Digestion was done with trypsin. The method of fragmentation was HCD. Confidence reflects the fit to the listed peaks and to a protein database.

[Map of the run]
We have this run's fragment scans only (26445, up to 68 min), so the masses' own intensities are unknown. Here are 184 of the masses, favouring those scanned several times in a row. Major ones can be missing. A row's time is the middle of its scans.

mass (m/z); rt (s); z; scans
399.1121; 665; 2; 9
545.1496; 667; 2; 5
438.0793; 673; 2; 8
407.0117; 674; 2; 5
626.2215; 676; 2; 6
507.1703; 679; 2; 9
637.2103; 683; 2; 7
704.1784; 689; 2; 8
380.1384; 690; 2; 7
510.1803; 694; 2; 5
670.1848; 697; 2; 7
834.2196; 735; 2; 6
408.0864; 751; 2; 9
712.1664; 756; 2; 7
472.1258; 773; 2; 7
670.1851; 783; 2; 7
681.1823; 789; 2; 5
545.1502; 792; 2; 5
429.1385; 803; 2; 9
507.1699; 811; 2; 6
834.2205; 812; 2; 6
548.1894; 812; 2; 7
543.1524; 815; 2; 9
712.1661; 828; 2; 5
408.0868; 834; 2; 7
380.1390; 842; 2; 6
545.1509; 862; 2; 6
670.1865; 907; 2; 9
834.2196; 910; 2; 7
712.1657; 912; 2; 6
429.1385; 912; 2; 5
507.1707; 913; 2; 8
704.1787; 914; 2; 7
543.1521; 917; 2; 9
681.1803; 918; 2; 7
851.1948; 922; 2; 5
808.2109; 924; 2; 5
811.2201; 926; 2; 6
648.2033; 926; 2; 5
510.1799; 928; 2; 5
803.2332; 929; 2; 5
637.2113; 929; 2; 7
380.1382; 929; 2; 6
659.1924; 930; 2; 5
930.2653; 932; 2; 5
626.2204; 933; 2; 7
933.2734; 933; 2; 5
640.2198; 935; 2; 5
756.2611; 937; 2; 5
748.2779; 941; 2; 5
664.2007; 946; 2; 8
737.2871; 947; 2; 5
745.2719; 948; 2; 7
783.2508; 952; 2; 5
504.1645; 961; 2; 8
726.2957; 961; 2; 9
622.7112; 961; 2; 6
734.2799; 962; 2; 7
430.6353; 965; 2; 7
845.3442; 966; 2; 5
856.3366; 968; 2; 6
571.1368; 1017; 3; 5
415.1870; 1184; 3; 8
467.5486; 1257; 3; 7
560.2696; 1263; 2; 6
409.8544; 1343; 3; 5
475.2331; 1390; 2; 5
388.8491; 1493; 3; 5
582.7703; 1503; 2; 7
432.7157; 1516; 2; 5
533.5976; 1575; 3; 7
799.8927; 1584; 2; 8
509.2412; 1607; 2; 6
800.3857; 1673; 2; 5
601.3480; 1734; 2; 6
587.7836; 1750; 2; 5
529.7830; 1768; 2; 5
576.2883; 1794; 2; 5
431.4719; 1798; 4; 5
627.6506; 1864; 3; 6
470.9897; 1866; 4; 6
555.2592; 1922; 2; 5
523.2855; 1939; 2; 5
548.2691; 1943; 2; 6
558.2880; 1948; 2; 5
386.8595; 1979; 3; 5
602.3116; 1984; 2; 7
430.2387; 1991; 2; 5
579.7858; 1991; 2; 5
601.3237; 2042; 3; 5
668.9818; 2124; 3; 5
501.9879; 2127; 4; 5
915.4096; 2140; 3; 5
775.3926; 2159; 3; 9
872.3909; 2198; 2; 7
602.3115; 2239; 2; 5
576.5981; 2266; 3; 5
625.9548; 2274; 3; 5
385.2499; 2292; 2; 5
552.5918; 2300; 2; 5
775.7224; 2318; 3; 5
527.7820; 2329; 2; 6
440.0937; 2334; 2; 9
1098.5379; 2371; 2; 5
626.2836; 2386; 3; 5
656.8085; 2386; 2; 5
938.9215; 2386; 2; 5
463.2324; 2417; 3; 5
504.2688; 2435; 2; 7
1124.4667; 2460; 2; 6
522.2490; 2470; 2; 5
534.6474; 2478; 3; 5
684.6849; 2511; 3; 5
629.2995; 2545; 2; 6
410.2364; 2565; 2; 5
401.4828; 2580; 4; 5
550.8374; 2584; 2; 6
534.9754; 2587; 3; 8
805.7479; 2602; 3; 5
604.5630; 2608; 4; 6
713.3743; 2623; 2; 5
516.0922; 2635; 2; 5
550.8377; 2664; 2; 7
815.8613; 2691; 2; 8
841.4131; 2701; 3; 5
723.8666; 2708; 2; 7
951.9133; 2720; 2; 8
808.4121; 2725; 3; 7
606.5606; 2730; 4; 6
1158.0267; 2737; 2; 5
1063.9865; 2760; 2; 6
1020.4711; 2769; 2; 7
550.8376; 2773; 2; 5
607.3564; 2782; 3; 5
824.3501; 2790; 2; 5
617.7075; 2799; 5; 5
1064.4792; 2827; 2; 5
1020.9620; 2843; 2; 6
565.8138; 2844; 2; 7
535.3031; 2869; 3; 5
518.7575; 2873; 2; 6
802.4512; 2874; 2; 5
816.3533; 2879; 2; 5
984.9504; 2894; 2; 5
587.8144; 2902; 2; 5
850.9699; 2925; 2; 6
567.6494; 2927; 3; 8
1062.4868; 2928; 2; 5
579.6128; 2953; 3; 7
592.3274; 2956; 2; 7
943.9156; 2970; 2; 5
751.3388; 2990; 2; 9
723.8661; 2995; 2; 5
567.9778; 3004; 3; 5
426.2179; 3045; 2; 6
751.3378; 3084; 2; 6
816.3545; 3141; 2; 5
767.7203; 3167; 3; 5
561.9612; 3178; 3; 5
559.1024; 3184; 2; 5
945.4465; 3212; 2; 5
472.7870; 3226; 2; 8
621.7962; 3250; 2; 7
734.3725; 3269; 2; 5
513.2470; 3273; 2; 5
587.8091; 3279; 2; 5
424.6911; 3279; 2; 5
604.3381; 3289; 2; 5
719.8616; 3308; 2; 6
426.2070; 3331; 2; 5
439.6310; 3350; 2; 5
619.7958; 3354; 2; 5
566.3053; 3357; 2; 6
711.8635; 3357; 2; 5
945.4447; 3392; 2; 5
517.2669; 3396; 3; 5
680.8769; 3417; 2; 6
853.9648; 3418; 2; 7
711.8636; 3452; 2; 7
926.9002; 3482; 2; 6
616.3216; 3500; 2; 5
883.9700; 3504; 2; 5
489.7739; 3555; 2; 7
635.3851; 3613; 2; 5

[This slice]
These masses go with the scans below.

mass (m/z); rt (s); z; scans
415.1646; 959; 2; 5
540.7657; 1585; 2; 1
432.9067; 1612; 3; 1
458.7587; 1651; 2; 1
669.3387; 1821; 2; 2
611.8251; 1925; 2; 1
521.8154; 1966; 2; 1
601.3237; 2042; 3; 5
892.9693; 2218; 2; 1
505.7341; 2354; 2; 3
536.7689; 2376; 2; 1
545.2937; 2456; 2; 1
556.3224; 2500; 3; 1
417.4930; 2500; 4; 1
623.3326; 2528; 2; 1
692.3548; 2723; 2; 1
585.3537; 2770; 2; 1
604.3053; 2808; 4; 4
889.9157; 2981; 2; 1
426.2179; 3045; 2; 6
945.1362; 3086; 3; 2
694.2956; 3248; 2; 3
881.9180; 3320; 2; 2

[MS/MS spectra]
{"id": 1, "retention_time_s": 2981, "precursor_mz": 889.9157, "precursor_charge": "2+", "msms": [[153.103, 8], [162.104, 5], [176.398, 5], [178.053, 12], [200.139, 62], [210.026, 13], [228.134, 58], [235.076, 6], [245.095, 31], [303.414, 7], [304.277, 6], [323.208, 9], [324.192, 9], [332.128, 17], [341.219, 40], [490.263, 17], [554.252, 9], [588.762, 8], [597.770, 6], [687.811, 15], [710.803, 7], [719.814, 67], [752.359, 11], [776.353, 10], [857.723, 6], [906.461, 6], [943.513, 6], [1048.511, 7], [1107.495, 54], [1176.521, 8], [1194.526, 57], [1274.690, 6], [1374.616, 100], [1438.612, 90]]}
Putative IDs:
1. NLLPM[Oxidation]SPEEFDEVSR (highly likely)
Peak identities: 490.263: y4, 752.359: y6, 1107.495: y9, 554.252: y9^2, 1194.526: y10, 597.770: y10^2, 1438.612: y12, 719.814: y12^2, 776.353: y13^2, 228.134: b2, 341.219: b3, 1176.521: y10-H2O, 588.762: y10-H2O^2, 1374.616: y12-CH4SO, 687.811: y12-CH4SO^2, 710.803: y12-H2O^2, 323.208: b3-H2O, 324.192: b3-NH3, 200.139: a2, 235.076: int M[Oxidation]S, 245.095: int PM[Oxidation], 332.128: int PM[Oxidation]S

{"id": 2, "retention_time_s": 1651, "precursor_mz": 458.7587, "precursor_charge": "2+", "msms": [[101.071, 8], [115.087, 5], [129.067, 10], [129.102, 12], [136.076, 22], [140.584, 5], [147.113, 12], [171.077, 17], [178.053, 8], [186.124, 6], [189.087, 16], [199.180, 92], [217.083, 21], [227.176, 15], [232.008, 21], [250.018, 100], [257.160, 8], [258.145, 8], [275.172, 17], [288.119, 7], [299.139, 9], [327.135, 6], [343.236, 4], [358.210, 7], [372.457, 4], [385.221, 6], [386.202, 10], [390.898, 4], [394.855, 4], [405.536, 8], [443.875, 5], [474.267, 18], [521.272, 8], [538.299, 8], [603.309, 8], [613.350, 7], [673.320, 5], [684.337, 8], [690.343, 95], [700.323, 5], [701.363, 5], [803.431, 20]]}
Putative IDs:
1. LLSEAQQK (almost certain)
Peak identities: 147.113: y1, 275.172: y2, 474.267: y4, 603.309: y5, 690.343: y6, 803.431: y7, 227.176: b2, 129.102: y1-H2O, 257.160: y2-H2O, 258.145: y2-NH3, 385.221: y3-H2O, 386.202: y3-NH3, 673.320: y6-NH3, 199.180: a2, 189.087: int SE-CO, 217.083: int SE, 288.119: int SEA, 101.071: imm. Q

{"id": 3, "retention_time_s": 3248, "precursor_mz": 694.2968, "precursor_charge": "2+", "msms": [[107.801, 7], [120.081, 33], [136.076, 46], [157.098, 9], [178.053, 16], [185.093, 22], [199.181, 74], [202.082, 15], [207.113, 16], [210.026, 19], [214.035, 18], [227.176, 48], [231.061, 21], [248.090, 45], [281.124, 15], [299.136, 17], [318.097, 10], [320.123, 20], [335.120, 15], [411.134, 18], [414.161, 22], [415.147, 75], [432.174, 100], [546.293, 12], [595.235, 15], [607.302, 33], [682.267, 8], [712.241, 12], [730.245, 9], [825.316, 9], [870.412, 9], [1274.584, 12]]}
Putative IDs:
1. ILFGDSC[Carbamidomethyl]YPSND (almost certain)
Peak identities: 248.090: y2, 335.120: y3, 432.174: y4, 595.235: y5, 227.176: b2, 546.293: b5, 231.061: y2-NH3, 318.097: y3-NH3, 414.161: y4-H2O, 415.147: y4-NH3, 199.181: a2, 157.098: int PS-CO, 185.093: int PS, 202.082: int SN, 281.124: int PSN-H2O, 299.136: int PSN, 320.123: int FGD, 411.134: int SC[Carbamidomethyl]Y, 120.081: imm. F, 136.076: imm. Y

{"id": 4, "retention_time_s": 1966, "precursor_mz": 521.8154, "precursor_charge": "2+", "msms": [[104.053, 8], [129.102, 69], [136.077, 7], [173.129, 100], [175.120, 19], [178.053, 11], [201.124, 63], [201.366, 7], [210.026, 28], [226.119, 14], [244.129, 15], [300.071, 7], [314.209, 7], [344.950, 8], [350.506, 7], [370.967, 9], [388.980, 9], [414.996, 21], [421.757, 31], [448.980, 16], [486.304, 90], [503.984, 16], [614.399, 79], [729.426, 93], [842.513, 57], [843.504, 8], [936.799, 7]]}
Putative IDs:
1. SLIDKPITR (almost certain)
Peak identities: 175.120: y1, 486.304: y4, 614.399: y5, 729.426: y6, 842.513: y7, 421.757: y7^2, 201.124: b2, 314.209: b3, 173.129: a2, 244.129: int DK

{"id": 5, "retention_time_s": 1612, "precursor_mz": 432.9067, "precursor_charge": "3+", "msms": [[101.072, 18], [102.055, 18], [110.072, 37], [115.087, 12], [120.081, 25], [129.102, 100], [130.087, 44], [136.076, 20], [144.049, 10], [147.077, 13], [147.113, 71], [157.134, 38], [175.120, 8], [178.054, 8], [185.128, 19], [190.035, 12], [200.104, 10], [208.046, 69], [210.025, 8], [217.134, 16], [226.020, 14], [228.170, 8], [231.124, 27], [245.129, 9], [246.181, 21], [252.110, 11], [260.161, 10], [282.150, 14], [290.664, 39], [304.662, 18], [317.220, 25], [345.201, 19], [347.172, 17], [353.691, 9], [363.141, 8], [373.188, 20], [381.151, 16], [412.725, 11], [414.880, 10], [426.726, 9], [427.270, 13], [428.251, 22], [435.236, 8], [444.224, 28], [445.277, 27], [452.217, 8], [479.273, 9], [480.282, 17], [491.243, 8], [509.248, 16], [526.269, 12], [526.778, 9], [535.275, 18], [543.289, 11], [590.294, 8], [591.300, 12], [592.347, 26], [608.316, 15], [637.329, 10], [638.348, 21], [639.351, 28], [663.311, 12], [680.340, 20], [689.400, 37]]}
Putative IDs:
1. VKHNEPFQAVK (almost certain)
Peak identities: 147.113: y1, 246.181: y2, 317.220: y3, 445.277: y4, 592.347: y5, 689.400: y6, 345.201: y6^2, 535.275: y9^2, 228.170: b2, 479.273: b4, 608.316: b5, 304.662: b5^2, 426.726: b7^2, 526.269: b9^2, 129.102: y1-H2O, 130.087: y1-NH3, 427.270: y4-H2O, 428.251: y4-NH3, 347.172: int FQA, 363.141: int HNE-H2O, 373.188: int PFQ, 381.151: int HNE, 444.224: int PFQA, 509.248: int KHNE, 543.289: int PFQAV, 101.072: imm. Q, 102.055: imm. E, 110.072: imm. H, 120.081: imm. F

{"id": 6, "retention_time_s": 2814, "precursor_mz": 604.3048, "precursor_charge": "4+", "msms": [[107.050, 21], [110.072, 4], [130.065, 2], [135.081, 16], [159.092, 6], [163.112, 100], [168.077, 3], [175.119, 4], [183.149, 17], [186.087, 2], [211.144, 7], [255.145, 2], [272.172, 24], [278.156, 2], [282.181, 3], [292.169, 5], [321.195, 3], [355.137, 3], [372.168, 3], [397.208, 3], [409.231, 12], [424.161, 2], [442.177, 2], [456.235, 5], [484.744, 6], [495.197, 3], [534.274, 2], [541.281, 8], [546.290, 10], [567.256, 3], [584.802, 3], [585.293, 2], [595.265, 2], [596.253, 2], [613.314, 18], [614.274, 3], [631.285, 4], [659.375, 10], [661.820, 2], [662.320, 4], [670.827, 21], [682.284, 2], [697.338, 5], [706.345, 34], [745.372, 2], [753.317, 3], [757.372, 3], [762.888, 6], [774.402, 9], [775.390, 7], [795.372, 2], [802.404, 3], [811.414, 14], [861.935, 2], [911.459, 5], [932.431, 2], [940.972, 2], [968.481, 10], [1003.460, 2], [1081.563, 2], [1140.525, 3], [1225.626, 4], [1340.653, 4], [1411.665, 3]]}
Putative IDs:
1. YQGWSATPIANGSLGHDIHHPR (highly likely)
Peak identities: 175.119: y1, 272.172: y2, 409.231: y3, 546.290: y4, 659.375: y5, 774.402: y6, 911.459: y7, 456.235: y7^2, 968.481: y8, 484.744: y8^2, 1081.563: y9, 541.281: y9^2, 584.802: y10^2, 1225.626: y11, 613.314: y11^2, 255.145: y2-NH3, 757.372: y6-NH3, 661.820: y12-NH3^2, 697.338: y13-NH3^2, 802.404: y15-NH3^2, 282.181: int PIA, 372.168: int QGW, 110.072: imm. H, 159.092: imm. W

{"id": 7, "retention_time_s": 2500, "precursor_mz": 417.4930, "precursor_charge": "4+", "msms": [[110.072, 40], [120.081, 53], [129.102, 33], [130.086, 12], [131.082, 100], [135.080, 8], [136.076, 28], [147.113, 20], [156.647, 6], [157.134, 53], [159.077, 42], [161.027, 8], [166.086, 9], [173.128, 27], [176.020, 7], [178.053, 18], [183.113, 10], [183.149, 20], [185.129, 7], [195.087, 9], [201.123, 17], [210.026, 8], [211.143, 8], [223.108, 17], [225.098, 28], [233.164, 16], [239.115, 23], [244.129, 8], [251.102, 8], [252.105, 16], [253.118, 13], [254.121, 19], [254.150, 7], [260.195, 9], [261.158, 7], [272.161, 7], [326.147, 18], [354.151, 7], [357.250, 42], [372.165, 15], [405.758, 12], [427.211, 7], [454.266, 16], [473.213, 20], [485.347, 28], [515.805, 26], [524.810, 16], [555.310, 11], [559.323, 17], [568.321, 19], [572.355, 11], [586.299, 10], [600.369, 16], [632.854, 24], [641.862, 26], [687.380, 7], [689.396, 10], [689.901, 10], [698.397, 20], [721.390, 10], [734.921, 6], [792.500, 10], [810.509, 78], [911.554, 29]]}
Putative IDs:
1. LSALFSHTPLDKPLK (almost certain)
Peak identities: 147.113: y1, 260.195: y2, 357.250: y3, 485.347: y4, 600.369: y5, 810.509: y7, 405.758: y7^2, 911.554: y8, 524.810: y9^2, 568.321: y10^2, 641.862: y11^2, 698.397: y12^2, 201.123: b2, 272.161: b3, 129.102: y1-H2O, 130.086: y1-NH3, 792.500: y7-H2O, 515.805: y9-H2O^2, 559.323: y10-H2O^2, 632.854: y11-H2O^2, 689.396: y12-H2O^2, 183.113: b2-H2O, 254.150: b3-H2O, 173.128: a2, 131.082: int SA-CO, 157.134: int AL-CO, 159.077: int SA, 183.149: int PL-CO, 185.129: int AL, 211.143: int PL, 225.098: int SH, 233.164: int LF-CO, 239.115: int HT, 244.129: int DK, 261.158: int LF, 326.147: int SHT, 372.165: int FSH, 454.266: int PLDK, 473.213: int FSHT, 110.072: imm. H, 120.081: imm. F, 689.901: y12-H2O^2 13C

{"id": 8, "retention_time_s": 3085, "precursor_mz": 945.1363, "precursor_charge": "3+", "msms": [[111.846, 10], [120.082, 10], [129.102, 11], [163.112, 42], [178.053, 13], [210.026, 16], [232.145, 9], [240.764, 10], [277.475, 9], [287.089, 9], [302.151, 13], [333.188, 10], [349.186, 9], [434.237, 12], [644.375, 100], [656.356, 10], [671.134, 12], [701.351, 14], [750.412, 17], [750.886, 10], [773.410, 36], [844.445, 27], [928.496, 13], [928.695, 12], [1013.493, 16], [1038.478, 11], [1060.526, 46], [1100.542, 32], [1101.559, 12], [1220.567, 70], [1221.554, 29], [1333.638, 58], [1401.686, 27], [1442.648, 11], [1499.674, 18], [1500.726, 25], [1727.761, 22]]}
Putative IDs:
1. LKGIEEEDVSPGFVLC[Carbamidomethyl]DTAEPITTGR (highly likely)
Peak identities: 232.145: y2, 333.188: y3, 434.237: y4, 644.375: y6, 773.410: y7, 844.445: y8, 1060.526: y10, 1220.567: y11, 1333.638: y12, 1100.542: b10, 1401.686: b13, 701.351: b13^2, 750.886: b14^2, 302.151: int PGF, 120.082: imm. F

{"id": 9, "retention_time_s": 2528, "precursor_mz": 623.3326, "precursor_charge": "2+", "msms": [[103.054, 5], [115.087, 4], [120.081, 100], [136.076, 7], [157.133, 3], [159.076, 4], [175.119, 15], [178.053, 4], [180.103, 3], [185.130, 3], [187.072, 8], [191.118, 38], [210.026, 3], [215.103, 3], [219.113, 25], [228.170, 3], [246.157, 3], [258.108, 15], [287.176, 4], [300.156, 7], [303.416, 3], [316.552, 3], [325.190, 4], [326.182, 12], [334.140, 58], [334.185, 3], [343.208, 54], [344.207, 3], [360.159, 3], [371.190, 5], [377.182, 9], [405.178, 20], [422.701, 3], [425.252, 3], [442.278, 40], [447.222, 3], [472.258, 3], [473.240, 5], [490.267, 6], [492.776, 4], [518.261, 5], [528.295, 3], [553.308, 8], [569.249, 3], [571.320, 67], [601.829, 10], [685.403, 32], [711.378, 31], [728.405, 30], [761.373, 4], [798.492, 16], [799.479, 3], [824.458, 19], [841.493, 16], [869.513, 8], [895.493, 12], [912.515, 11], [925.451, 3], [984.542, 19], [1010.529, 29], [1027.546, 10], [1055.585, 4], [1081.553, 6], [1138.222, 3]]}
Putative IDs:
1. FADALR[Deamidated]EVPAR (highly likely)
Peak identities: 175.119: y1, 246.157: y2, 343.208: y3, 442.278: y4, 571.320: y5, 728.405: y6, 841.493: y7, 1027.546: y9, 219.113: b2, 334.140: b3, 405.178: b4, 518.261: b5, 326.182: y3-NH3, 425.252: y4-NH3, 553.308: y5-H2O, 711.378: y6-NH3, 824.458: y7-NH3, 895.493: y8-NH3, 1010.529: y9-NH3, 191.118: a2, 377.182: a4, 490.267: a5, 157.133: int AL-CO, 159.076: int AD-CO, 185.130: int AL, 187.072: int AD, 258.108: int ADA, 300.156: int DAL, 371.190: int ADAL, 120.081: imm. F

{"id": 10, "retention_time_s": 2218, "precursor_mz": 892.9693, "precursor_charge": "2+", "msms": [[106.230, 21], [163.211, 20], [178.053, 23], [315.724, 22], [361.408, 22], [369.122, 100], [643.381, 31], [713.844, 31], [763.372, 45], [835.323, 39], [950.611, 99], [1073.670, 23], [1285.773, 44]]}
Putative IDs:
1. [Gln->pyro-Glu]-QPC[Carbamidomethyl]MPTHPQRPLVLK (highly likely)
Peak identities: 950.611: y8, 1285.773: y11, 369.122: b3, 835.323: b7, 713.844: b12^2, 763.372: b13^2

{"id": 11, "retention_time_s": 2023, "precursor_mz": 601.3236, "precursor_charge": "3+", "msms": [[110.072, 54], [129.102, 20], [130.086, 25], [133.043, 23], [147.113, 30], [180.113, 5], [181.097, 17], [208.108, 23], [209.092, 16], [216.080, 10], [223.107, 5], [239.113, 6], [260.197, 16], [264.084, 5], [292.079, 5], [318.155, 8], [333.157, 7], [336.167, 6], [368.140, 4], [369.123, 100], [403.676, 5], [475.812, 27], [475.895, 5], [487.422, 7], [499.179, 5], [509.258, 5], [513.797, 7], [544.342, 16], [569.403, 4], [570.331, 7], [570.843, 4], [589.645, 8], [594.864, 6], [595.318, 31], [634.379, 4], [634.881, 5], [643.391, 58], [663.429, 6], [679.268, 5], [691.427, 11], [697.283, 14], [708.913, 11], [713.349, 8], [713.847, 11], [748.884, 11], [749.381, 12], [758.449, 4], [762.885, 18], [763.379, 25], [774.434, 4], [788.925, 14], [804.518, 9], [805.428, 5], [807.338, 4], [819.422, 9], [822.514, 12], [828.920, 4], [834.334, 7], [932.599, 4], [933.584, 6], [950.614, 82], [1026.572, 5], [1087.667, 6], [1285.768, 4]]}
Putative IDs:
1. QPC[Carbamidomethyl]MPTHPQRPLVLK (almost certain)
Peak identities: 147.113: y1, 260.197: y2, 569.403: y5, 950.614: y8, 475.812: y8^2, 1087.667: y9, 544.342: y9^2, 594.864: y10^2, 1285.768: y11, 643.391: y11^2, 708.913: y12^2, 788.925: y13^2, 129.102: y1-H2O, 130.086: y1-NH3, 933.584: y8-NH3, 634.379: y11-H2O^2, 634.881: y11-NH3^2, 208.108: b2-H2O, 209.092: b2-NH3, 368.140: b3-H2O, 369.123: b3-NH3, 499.179: b4-H2O, 697.283: b6-H2O, 834.334: b7-H2O, 713.349: b12-H2O^2, 713.847: b12-NH3^2, 762.885: b13-H2O^2, 763.379: b13-NH3^2, 819.422: b14-H2O^2, 595.318: precursor-H2O^3, 239.113: int TH, 264.084: int C[Carbamidomethyl]M-CO, 292.079: int C[Carbamidomethyl]M, 318.155: int PTH-H2O, 336.167: int PTH, 691.427: int PQRPLV, 110.072: imm. H, 133.043: imm. C(cam)

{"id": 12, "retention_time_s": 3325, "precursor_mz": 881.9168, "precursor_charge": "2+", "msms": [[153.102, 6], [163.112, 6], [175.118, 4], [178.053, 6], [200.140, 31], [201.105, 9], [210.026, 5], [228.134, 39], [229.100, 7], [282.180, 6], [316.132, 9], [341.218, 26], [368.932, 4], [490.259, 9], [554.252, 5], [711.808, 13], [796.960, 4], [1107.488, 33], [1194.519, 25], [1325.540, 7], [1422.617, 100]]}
Compared with scan 1, this peptide measures about 16.00 Da lighter. The peaks in common include that scan's b2, b3, y4, y9, y9^2 and y10. Moved by the same mass, divided by the ion's charge: that scan's y12 to 1422.617, y12^2 to 711.808.
Putative IDs:
1. NLLPMSPEEFDEVSR (highly likely)
Peak identities: 175.118: y1, 490.259: y4, 1107.488: y9, 554.252: y9^2, 1194.519: y10, 1422.617: y12, 711.808: y12^2, 228.134: b2, 341.218: b3, 200.140: a2, 201.105: int PM-CO, 229.100: int PM, 316.132: int PMS

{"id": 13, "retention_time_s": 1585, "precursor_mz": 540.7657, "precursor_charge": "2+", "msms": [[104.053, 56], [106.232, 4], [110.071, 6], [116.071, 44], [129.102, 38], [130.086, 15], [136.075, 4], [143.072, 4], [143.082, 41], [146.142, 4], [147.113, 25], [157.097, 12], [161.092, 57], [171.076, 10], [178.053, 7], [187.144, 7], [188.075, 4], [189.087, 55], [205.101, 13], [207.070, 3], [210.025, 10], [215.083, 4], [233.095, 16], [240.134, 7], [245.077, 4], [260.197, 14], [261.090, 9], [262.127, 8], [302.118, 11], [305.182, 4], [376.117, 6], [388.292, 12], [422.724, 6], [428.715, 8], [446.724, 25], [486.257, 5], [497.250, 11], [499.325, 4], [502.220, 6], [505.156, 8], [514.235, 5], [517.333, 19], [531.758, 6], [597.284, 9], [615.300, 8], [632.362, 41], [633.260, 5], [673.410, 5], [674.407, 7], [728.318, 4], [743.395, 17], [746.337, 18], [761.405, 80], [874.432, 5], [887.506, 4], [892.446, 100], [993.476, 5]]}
Putative IDs:
1. STMEDEKLK (almost certain)
Peak identities: 147.113: y1, 260.197: y2, 388.292: y3, 517.333: y4, 632.362: y5, 761.405: y6, 892.446: y7, 446.724: y7^2, 497.250: y8^2, 189.087: b2, 129.102: y1-H2O, 130.086: y1-NH3, 499.325: y4-H2O, 743.395: y6-H2O, 874.432: y7-H2O, 171.076: b2-H2O, 302.118: b3-H2O, 161.092: a2, 531.758: precursor-H2O^2, 205.101: int TM-CO, 215.083: int TM-H2O, 233.095: int TM, 245.077: int ED, 261.090: int ME, 376.117: int MED, 486.257: int DEKL, 505.156: int MEDE, 104.053: imm. M

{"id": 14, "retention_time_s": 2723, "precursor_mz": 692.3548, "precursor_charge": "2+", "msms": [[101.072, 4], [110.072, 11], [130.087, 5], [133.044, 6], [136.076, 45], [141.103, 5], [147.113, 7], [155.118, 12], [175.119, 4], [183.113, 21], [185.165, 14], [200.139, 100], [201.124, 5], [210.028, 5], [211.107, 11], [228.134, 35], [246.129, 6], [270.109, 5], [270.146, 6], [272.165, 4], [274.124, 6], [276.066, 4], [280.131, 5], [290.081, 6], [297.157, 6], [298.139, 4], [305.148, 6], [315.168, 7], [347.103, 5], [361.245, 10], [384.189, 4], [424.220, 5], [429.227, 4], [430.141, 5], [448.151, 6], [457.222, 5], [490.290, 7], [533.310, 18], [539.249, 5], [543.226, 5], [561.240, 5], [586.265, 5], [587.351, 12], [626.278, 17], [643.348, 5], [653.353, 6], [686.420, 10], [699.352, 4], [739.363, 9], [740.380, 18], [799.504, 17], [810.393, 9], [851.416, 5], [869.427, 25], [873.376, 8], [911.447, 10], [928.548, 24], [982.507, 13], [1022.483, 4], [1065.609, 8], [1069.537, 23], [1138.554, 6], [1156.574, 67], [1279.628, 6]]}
Putative IDs:
1. NLSSLESYETLK (almost certain)
Peak identities: 147.113: y1, 361.245: y3, 490.290: y4, 653.353: y5, 740.380: y6, 869.427: y7, 982.507: y8, 1069.537: y9, 1156.574: y10, 228.134: b2, 315.168: b3, 130.087: y1-NH3, 851.416: y7-H2O, 1138.554: y10-H2O, 211.107: b2-NH3, 297.157: b3-H2O, 298.139: b3-NH3, 384.189: b4-H2O, 200.139: a2, 183.113: int LS-H2O, 201.124: int LS, 136.076: imm. Y
Probable co-eluting peptide: LVC[Carbamidomethyl]DAENAYQTAISDNYK (3+), giving 424.220: y3, 539.249: y4, 626.278: y5, 739.363: y6, 873.376: b8, 911.447: y8

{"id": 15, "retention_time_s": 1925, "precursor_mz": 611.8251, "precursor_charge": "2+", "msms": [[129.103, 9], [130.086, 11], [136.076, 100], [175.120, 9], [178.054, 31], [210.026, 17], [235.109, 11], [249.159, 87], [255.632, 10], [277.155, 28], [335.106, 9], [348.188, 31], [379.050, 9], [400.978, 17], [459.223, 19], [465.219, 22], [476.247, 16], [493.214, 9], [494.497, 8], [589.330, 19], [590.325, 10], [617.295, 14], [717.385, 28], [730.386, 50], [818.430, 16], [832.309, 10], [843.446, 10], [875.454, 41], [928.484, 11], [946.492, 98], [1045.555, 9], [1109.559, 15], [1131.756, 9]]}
Putative IDs:
1. IYAGTGAIQGGSK (almost certain)
Peak identities: 476.247: y5, 589.330: y6, 717.385: y8, 818.430: y9, 946.492: y11, 1109.559: y12, 277.155: b2, 348.188: b3, 875.454: b9, 129.103: y1-H2O, 130.086: y1-NH3, 459.223: y5-NH3, 928.484: y11-H2O, 249.159: a2, 235.109: int YA, 136.076: imm. Y

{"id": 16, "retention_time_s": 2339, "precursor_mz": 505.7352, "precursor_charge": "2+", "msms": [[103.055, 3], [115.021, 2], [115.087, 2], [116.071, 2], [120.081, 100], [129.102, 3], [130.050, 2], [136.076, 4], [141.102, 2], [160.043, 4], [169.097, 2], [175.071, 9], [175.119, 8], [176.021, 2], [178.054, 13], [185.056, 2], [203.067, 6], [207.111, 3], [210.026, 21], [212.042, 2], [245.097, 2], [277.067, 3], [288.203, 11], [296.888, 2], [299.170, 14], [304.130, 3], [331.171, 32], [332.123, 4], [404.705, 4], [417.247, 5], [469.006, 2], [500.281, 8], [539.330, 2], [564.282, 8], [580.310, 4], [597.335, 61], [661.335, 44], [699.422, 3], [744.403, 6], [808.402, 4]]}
Putative IDs:
1. DSFPM[Oxidation]EIR (highly likely)
2. DSFPM[Oxidation]ELR (less likely)
Peak identities under the best match: 175.119: y1, 288.203: y2, 417.247: y3, 564.282: y4, 661.335: y5, 331.171: y5^2, 808.402: y6, 404.705: y6^2, 203.067: b2, 500.281: y4-CH4SO, 597.335: y5-CH4SO, 299.170: y5-CH4SO^2, 744.403: y6-CH4SO, 185.056: b2-H2O, 332.123: b3-H2O, 175.071: a2, 245.097: int PM[Oxidation], 120.081: imm. F

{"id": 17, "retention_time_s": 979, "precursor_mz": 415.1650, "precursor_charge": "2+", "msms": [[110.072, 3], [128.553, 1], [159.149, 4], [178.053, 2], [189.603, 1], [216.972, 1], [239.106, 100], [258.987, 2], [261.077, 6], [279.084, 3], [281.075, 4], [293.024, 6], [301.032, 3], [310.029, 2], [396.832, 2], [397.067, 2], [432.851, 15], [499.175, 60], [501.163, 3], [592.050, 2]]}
Putative IDs: no peptide assigned

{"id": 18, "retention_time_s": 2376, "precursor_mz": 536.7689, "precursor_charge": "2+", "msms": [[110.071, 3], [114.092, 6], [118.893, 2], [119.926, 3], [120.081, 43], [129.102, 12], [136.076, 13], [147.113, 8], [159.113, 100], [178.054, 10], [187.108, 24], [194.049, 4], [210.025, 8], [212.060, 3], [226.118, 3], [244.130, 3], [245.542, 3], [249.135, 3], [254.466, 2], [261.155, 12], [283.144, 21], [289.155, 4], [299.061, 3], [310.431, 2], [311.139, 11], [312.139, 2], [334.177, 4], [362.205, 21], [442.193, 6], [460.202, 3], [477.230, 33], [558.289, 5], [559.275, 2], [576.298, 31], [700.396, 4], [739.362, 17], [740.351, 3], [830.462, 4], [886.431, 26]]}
Putative IDs:
1. SVFYSNIDK (more likely than not)
Peak identities: 147.113: y1, 576.298: y5, 739.362: y6, 886.431: y7, 187.108: b2, 334.177: b3, 129.102: y1-H2O, 244.130: y2-H2O, 558.289: y5-H2O, 559.275: y5-NH3, 159.113: a2, 283.144: int FY-CO, 311.139: int FY, 120.081: imm. F, 136.076: imm. Y

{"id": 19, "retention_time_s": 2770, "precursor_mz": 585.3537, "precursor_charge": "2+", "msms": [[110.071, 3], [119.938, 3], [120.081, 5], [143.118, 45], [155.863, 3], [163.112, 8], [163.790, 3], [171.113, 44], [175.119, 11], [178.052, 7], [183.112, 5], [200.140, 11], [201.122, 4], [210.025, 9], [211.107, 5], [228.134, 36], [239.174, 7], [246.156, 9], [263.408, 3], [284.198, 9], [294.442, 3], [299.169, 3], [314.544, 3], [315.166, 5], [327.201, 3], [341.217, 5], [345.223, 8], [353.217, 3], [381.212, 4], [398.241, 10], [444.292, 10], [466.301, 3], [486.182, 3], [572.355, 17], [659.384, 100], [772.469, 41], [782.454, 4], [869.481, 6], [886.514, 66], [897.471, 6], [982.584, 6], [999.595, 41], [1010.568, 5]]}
Putative IDs:
1. AVLNISQVVAR (almost certain)
Peak identities: 175.119: y1, 246.156: y2, 345.223: y3, 444.292: y4, 572.355: y5, 659.384: y6, 772.469: y7, 886.514: y8, 999.595: y9, 171.113: b2, 284.198: b3, 398.241: b4, 869.481: y8-NH3, 381.212: b4-NH3, 143.118: a2, 183.112: int IS-H2O, 200.140: int LN-CO, 201.122: int IS, 228.134: int LN, 315.166: int NIS, 327.201: int VLN, 341.217: int LNI

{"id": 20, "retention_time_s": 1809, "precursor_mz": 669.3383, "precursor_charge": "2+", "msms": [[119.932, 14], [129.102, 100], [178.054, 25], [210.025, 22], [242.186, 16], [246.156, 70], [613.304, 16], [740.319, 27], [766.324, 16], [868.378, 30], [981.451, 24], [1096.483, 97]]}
Putative IDs:
1. IKDLQYESDAR (almost certain)
Peak identities: 246.156: y2, 740.319: y6, 868.378: y7, 981.451: y8, 1096.483: y9, 242.186: b2

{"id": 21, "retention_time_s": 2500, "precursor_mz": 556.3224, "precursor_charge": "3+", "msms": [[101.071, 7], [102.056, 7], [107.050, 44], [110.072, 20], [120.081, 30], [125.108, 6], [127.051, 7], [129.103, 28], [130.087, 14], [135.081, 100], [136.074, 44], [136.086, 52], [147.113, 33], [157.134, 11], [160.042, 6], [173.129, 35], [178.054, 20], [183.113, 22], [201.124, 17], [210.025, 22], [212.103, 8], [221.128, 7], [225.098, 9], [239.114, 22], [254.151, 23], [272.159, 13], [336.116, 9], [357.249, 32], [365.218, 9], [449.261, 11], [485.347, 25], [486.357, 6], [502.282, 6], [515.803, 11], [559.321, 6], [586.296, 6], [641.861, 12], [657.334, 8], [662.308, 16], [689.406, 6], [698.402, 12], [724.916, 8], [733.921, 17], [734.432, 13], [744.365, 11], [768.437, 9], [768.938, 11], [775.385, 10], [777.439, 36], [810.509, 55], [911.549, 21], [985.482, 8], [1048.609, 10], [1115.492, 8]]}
The same neutral mass as scan 7, at another charge and at about the same time. Recurring here: scan 7's b3, y1, y3, y4, y7, y8, y11^2 and y12^2.
Putative IDs:
1. LSALFSHTPLDKPLK (almost certain)
Peak identities: 147.113: y1, 357.249: y3, 485.347: y4, 810.509: y7, 911.549: y8, 1048.609: y9, 641.861: y11^2, 698.402: y12^2, 733.921: y13^2, 777.439: y14^2, 201.124: b2, 272.159: b3, 129.103: y1-H2O, 130.087: y1-NH3, 515.803: y9-H2O^2, 559.321: y10-H2O^2, 689.406: y12-H2O^2, 724.916: y13-H2O^2, 768.437: y14-H2O^2, 183.113: b2-H2O, 254.151: b3-H2O, 173.129: a2, 225.098: int SH, 239.114: int HT, 110.072: imm. H, 120.081: imm. F, 768.938: y14-H2O^2 13C

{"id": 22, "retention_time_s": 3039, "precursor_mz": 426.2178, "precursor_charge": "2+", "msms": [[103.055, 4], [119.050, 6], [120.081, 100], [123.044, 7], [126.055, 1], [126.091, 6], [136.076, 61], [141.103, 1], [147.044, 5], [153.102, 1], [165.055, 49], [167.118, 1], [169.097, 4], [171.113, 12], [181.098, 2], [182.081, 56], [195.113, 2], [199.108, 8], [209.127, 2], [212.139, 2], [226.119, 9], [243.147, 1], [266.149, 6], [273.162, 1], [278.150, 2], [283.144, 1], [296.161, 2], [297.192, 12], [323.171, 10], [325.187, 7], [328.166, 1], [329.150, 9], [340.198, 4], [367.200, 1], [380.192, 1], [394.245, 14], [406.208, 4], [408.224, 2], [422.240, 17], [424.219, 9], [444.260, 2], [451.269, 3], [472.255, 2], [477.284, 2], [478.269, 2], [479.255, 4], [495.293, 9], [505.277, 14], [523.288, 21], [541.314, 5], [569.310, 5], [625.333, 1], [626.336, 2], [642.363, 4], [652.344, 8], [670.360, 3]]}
Putative IDs:
1. TPPAGVFY (almost certain)
Peak identities: 182.081: y1, 329.150: y2, 199.108: b2, 296.161: b3, 367.200: b4, 424.219: b5, 523.288: b6, 670.360: b7, 181.098: b2-H2O, 278.150: b3-H2O, 406.208: b5-H2O, 505.277: b6-H2O, 652.344: b7-H2O, 171.113: a2, 495.293: a6, 642.363: a7, 141.103: int PA-CO, 167.118: int PP-CO, 169.097: int PA, 195.113: int PP, 226.119: int PAG, 266.149: int PPA, 323.171: int PPAG, 325.187: int PAGV, 422.240: int PPAGV, 472.255: int PAGVF, 569.310: int PPAGVF, 120.081: imm. F, 136.076: imm. Y

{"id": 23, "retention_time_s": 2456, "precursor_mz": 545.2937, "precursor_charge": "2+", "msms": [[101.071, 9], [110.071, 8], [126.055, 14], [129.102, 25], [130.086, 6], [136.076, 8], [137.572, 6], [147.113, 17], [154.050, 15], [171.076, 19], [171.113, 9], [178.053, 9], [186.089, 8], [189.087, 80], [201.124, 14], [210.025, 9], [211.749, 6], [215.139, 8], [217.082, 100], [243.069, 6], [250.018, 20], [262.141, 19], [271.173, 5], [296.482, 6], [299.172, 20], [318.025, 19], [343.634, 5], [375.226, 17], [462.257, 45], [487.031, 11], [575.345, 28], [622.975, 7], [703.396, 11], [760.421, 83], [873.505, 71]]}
Putative IDs:
1. SELGQISLDK (more likely than not)
2. SEIGQISLDK (less likely)
Peak identities under the best match: 147.113: y1, 262.141: y2, 375.226: y3, 462.257: y4, 575.345: y5, 703.396: y6, 760.421: y7, 873.505: y8, 217.082: b2, 129.102: y1-H2O, 130.086: y1-NH3, 189.087: a2, 171.113: int LG, 186.089: int GQ, 201.124: int IS, 299.172: int LGQ, 101.071: imm. Q

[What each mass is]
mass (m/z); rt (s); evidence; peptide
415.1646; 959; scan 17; not assigned
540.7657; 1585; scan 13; STMEDEKLK
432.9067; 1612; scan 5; VKHNEPFQAVK
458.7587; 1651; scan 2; LLSEAQQK
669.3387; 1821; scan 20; IKDLQYESDAR
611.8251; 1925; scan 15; IYAGTGAIQGGSK
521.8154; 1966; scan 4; SLIDKPITR
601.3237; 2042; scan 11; QPC[Carbamidomethyl]MPTHPQRPLVLK
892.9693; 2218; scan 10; [Gln->pyro-Glu]-QPC[Carbamidomethyl]MPTHPQRPLVLK
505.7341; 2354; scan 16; DSFPM[Oxidation]EIR
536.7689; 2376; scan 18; SVFYSNIDK (uncertain)
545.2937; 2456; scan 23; SELGQISLDK (I or L uncertain)
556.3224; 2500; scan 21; LSALFSHTPLDKPLK
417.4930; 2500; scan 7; LSALFSHTPLDKPLK
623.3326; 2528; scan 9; FADALR[Deamidated]EVPAR
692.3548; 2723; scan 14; NLSSLESYETLK
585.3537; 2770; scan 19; AVLNISQVVAR
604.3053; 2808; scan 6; YQGWSATPIANGSLGHDIHHPR
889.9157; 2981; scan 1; NLLPM[Oxidation]SPEEFDEVSR
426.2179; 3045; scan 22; TPPAGVFY
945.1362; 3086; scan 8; LKGIEEEDVSPGFVLC[Carbamidomethyl]DTAEPITTGR
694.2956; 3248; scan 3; ILFGDSC[Carbamidomethyl]YPSND
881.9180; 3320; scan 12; NLLPMSPEEFDEVSR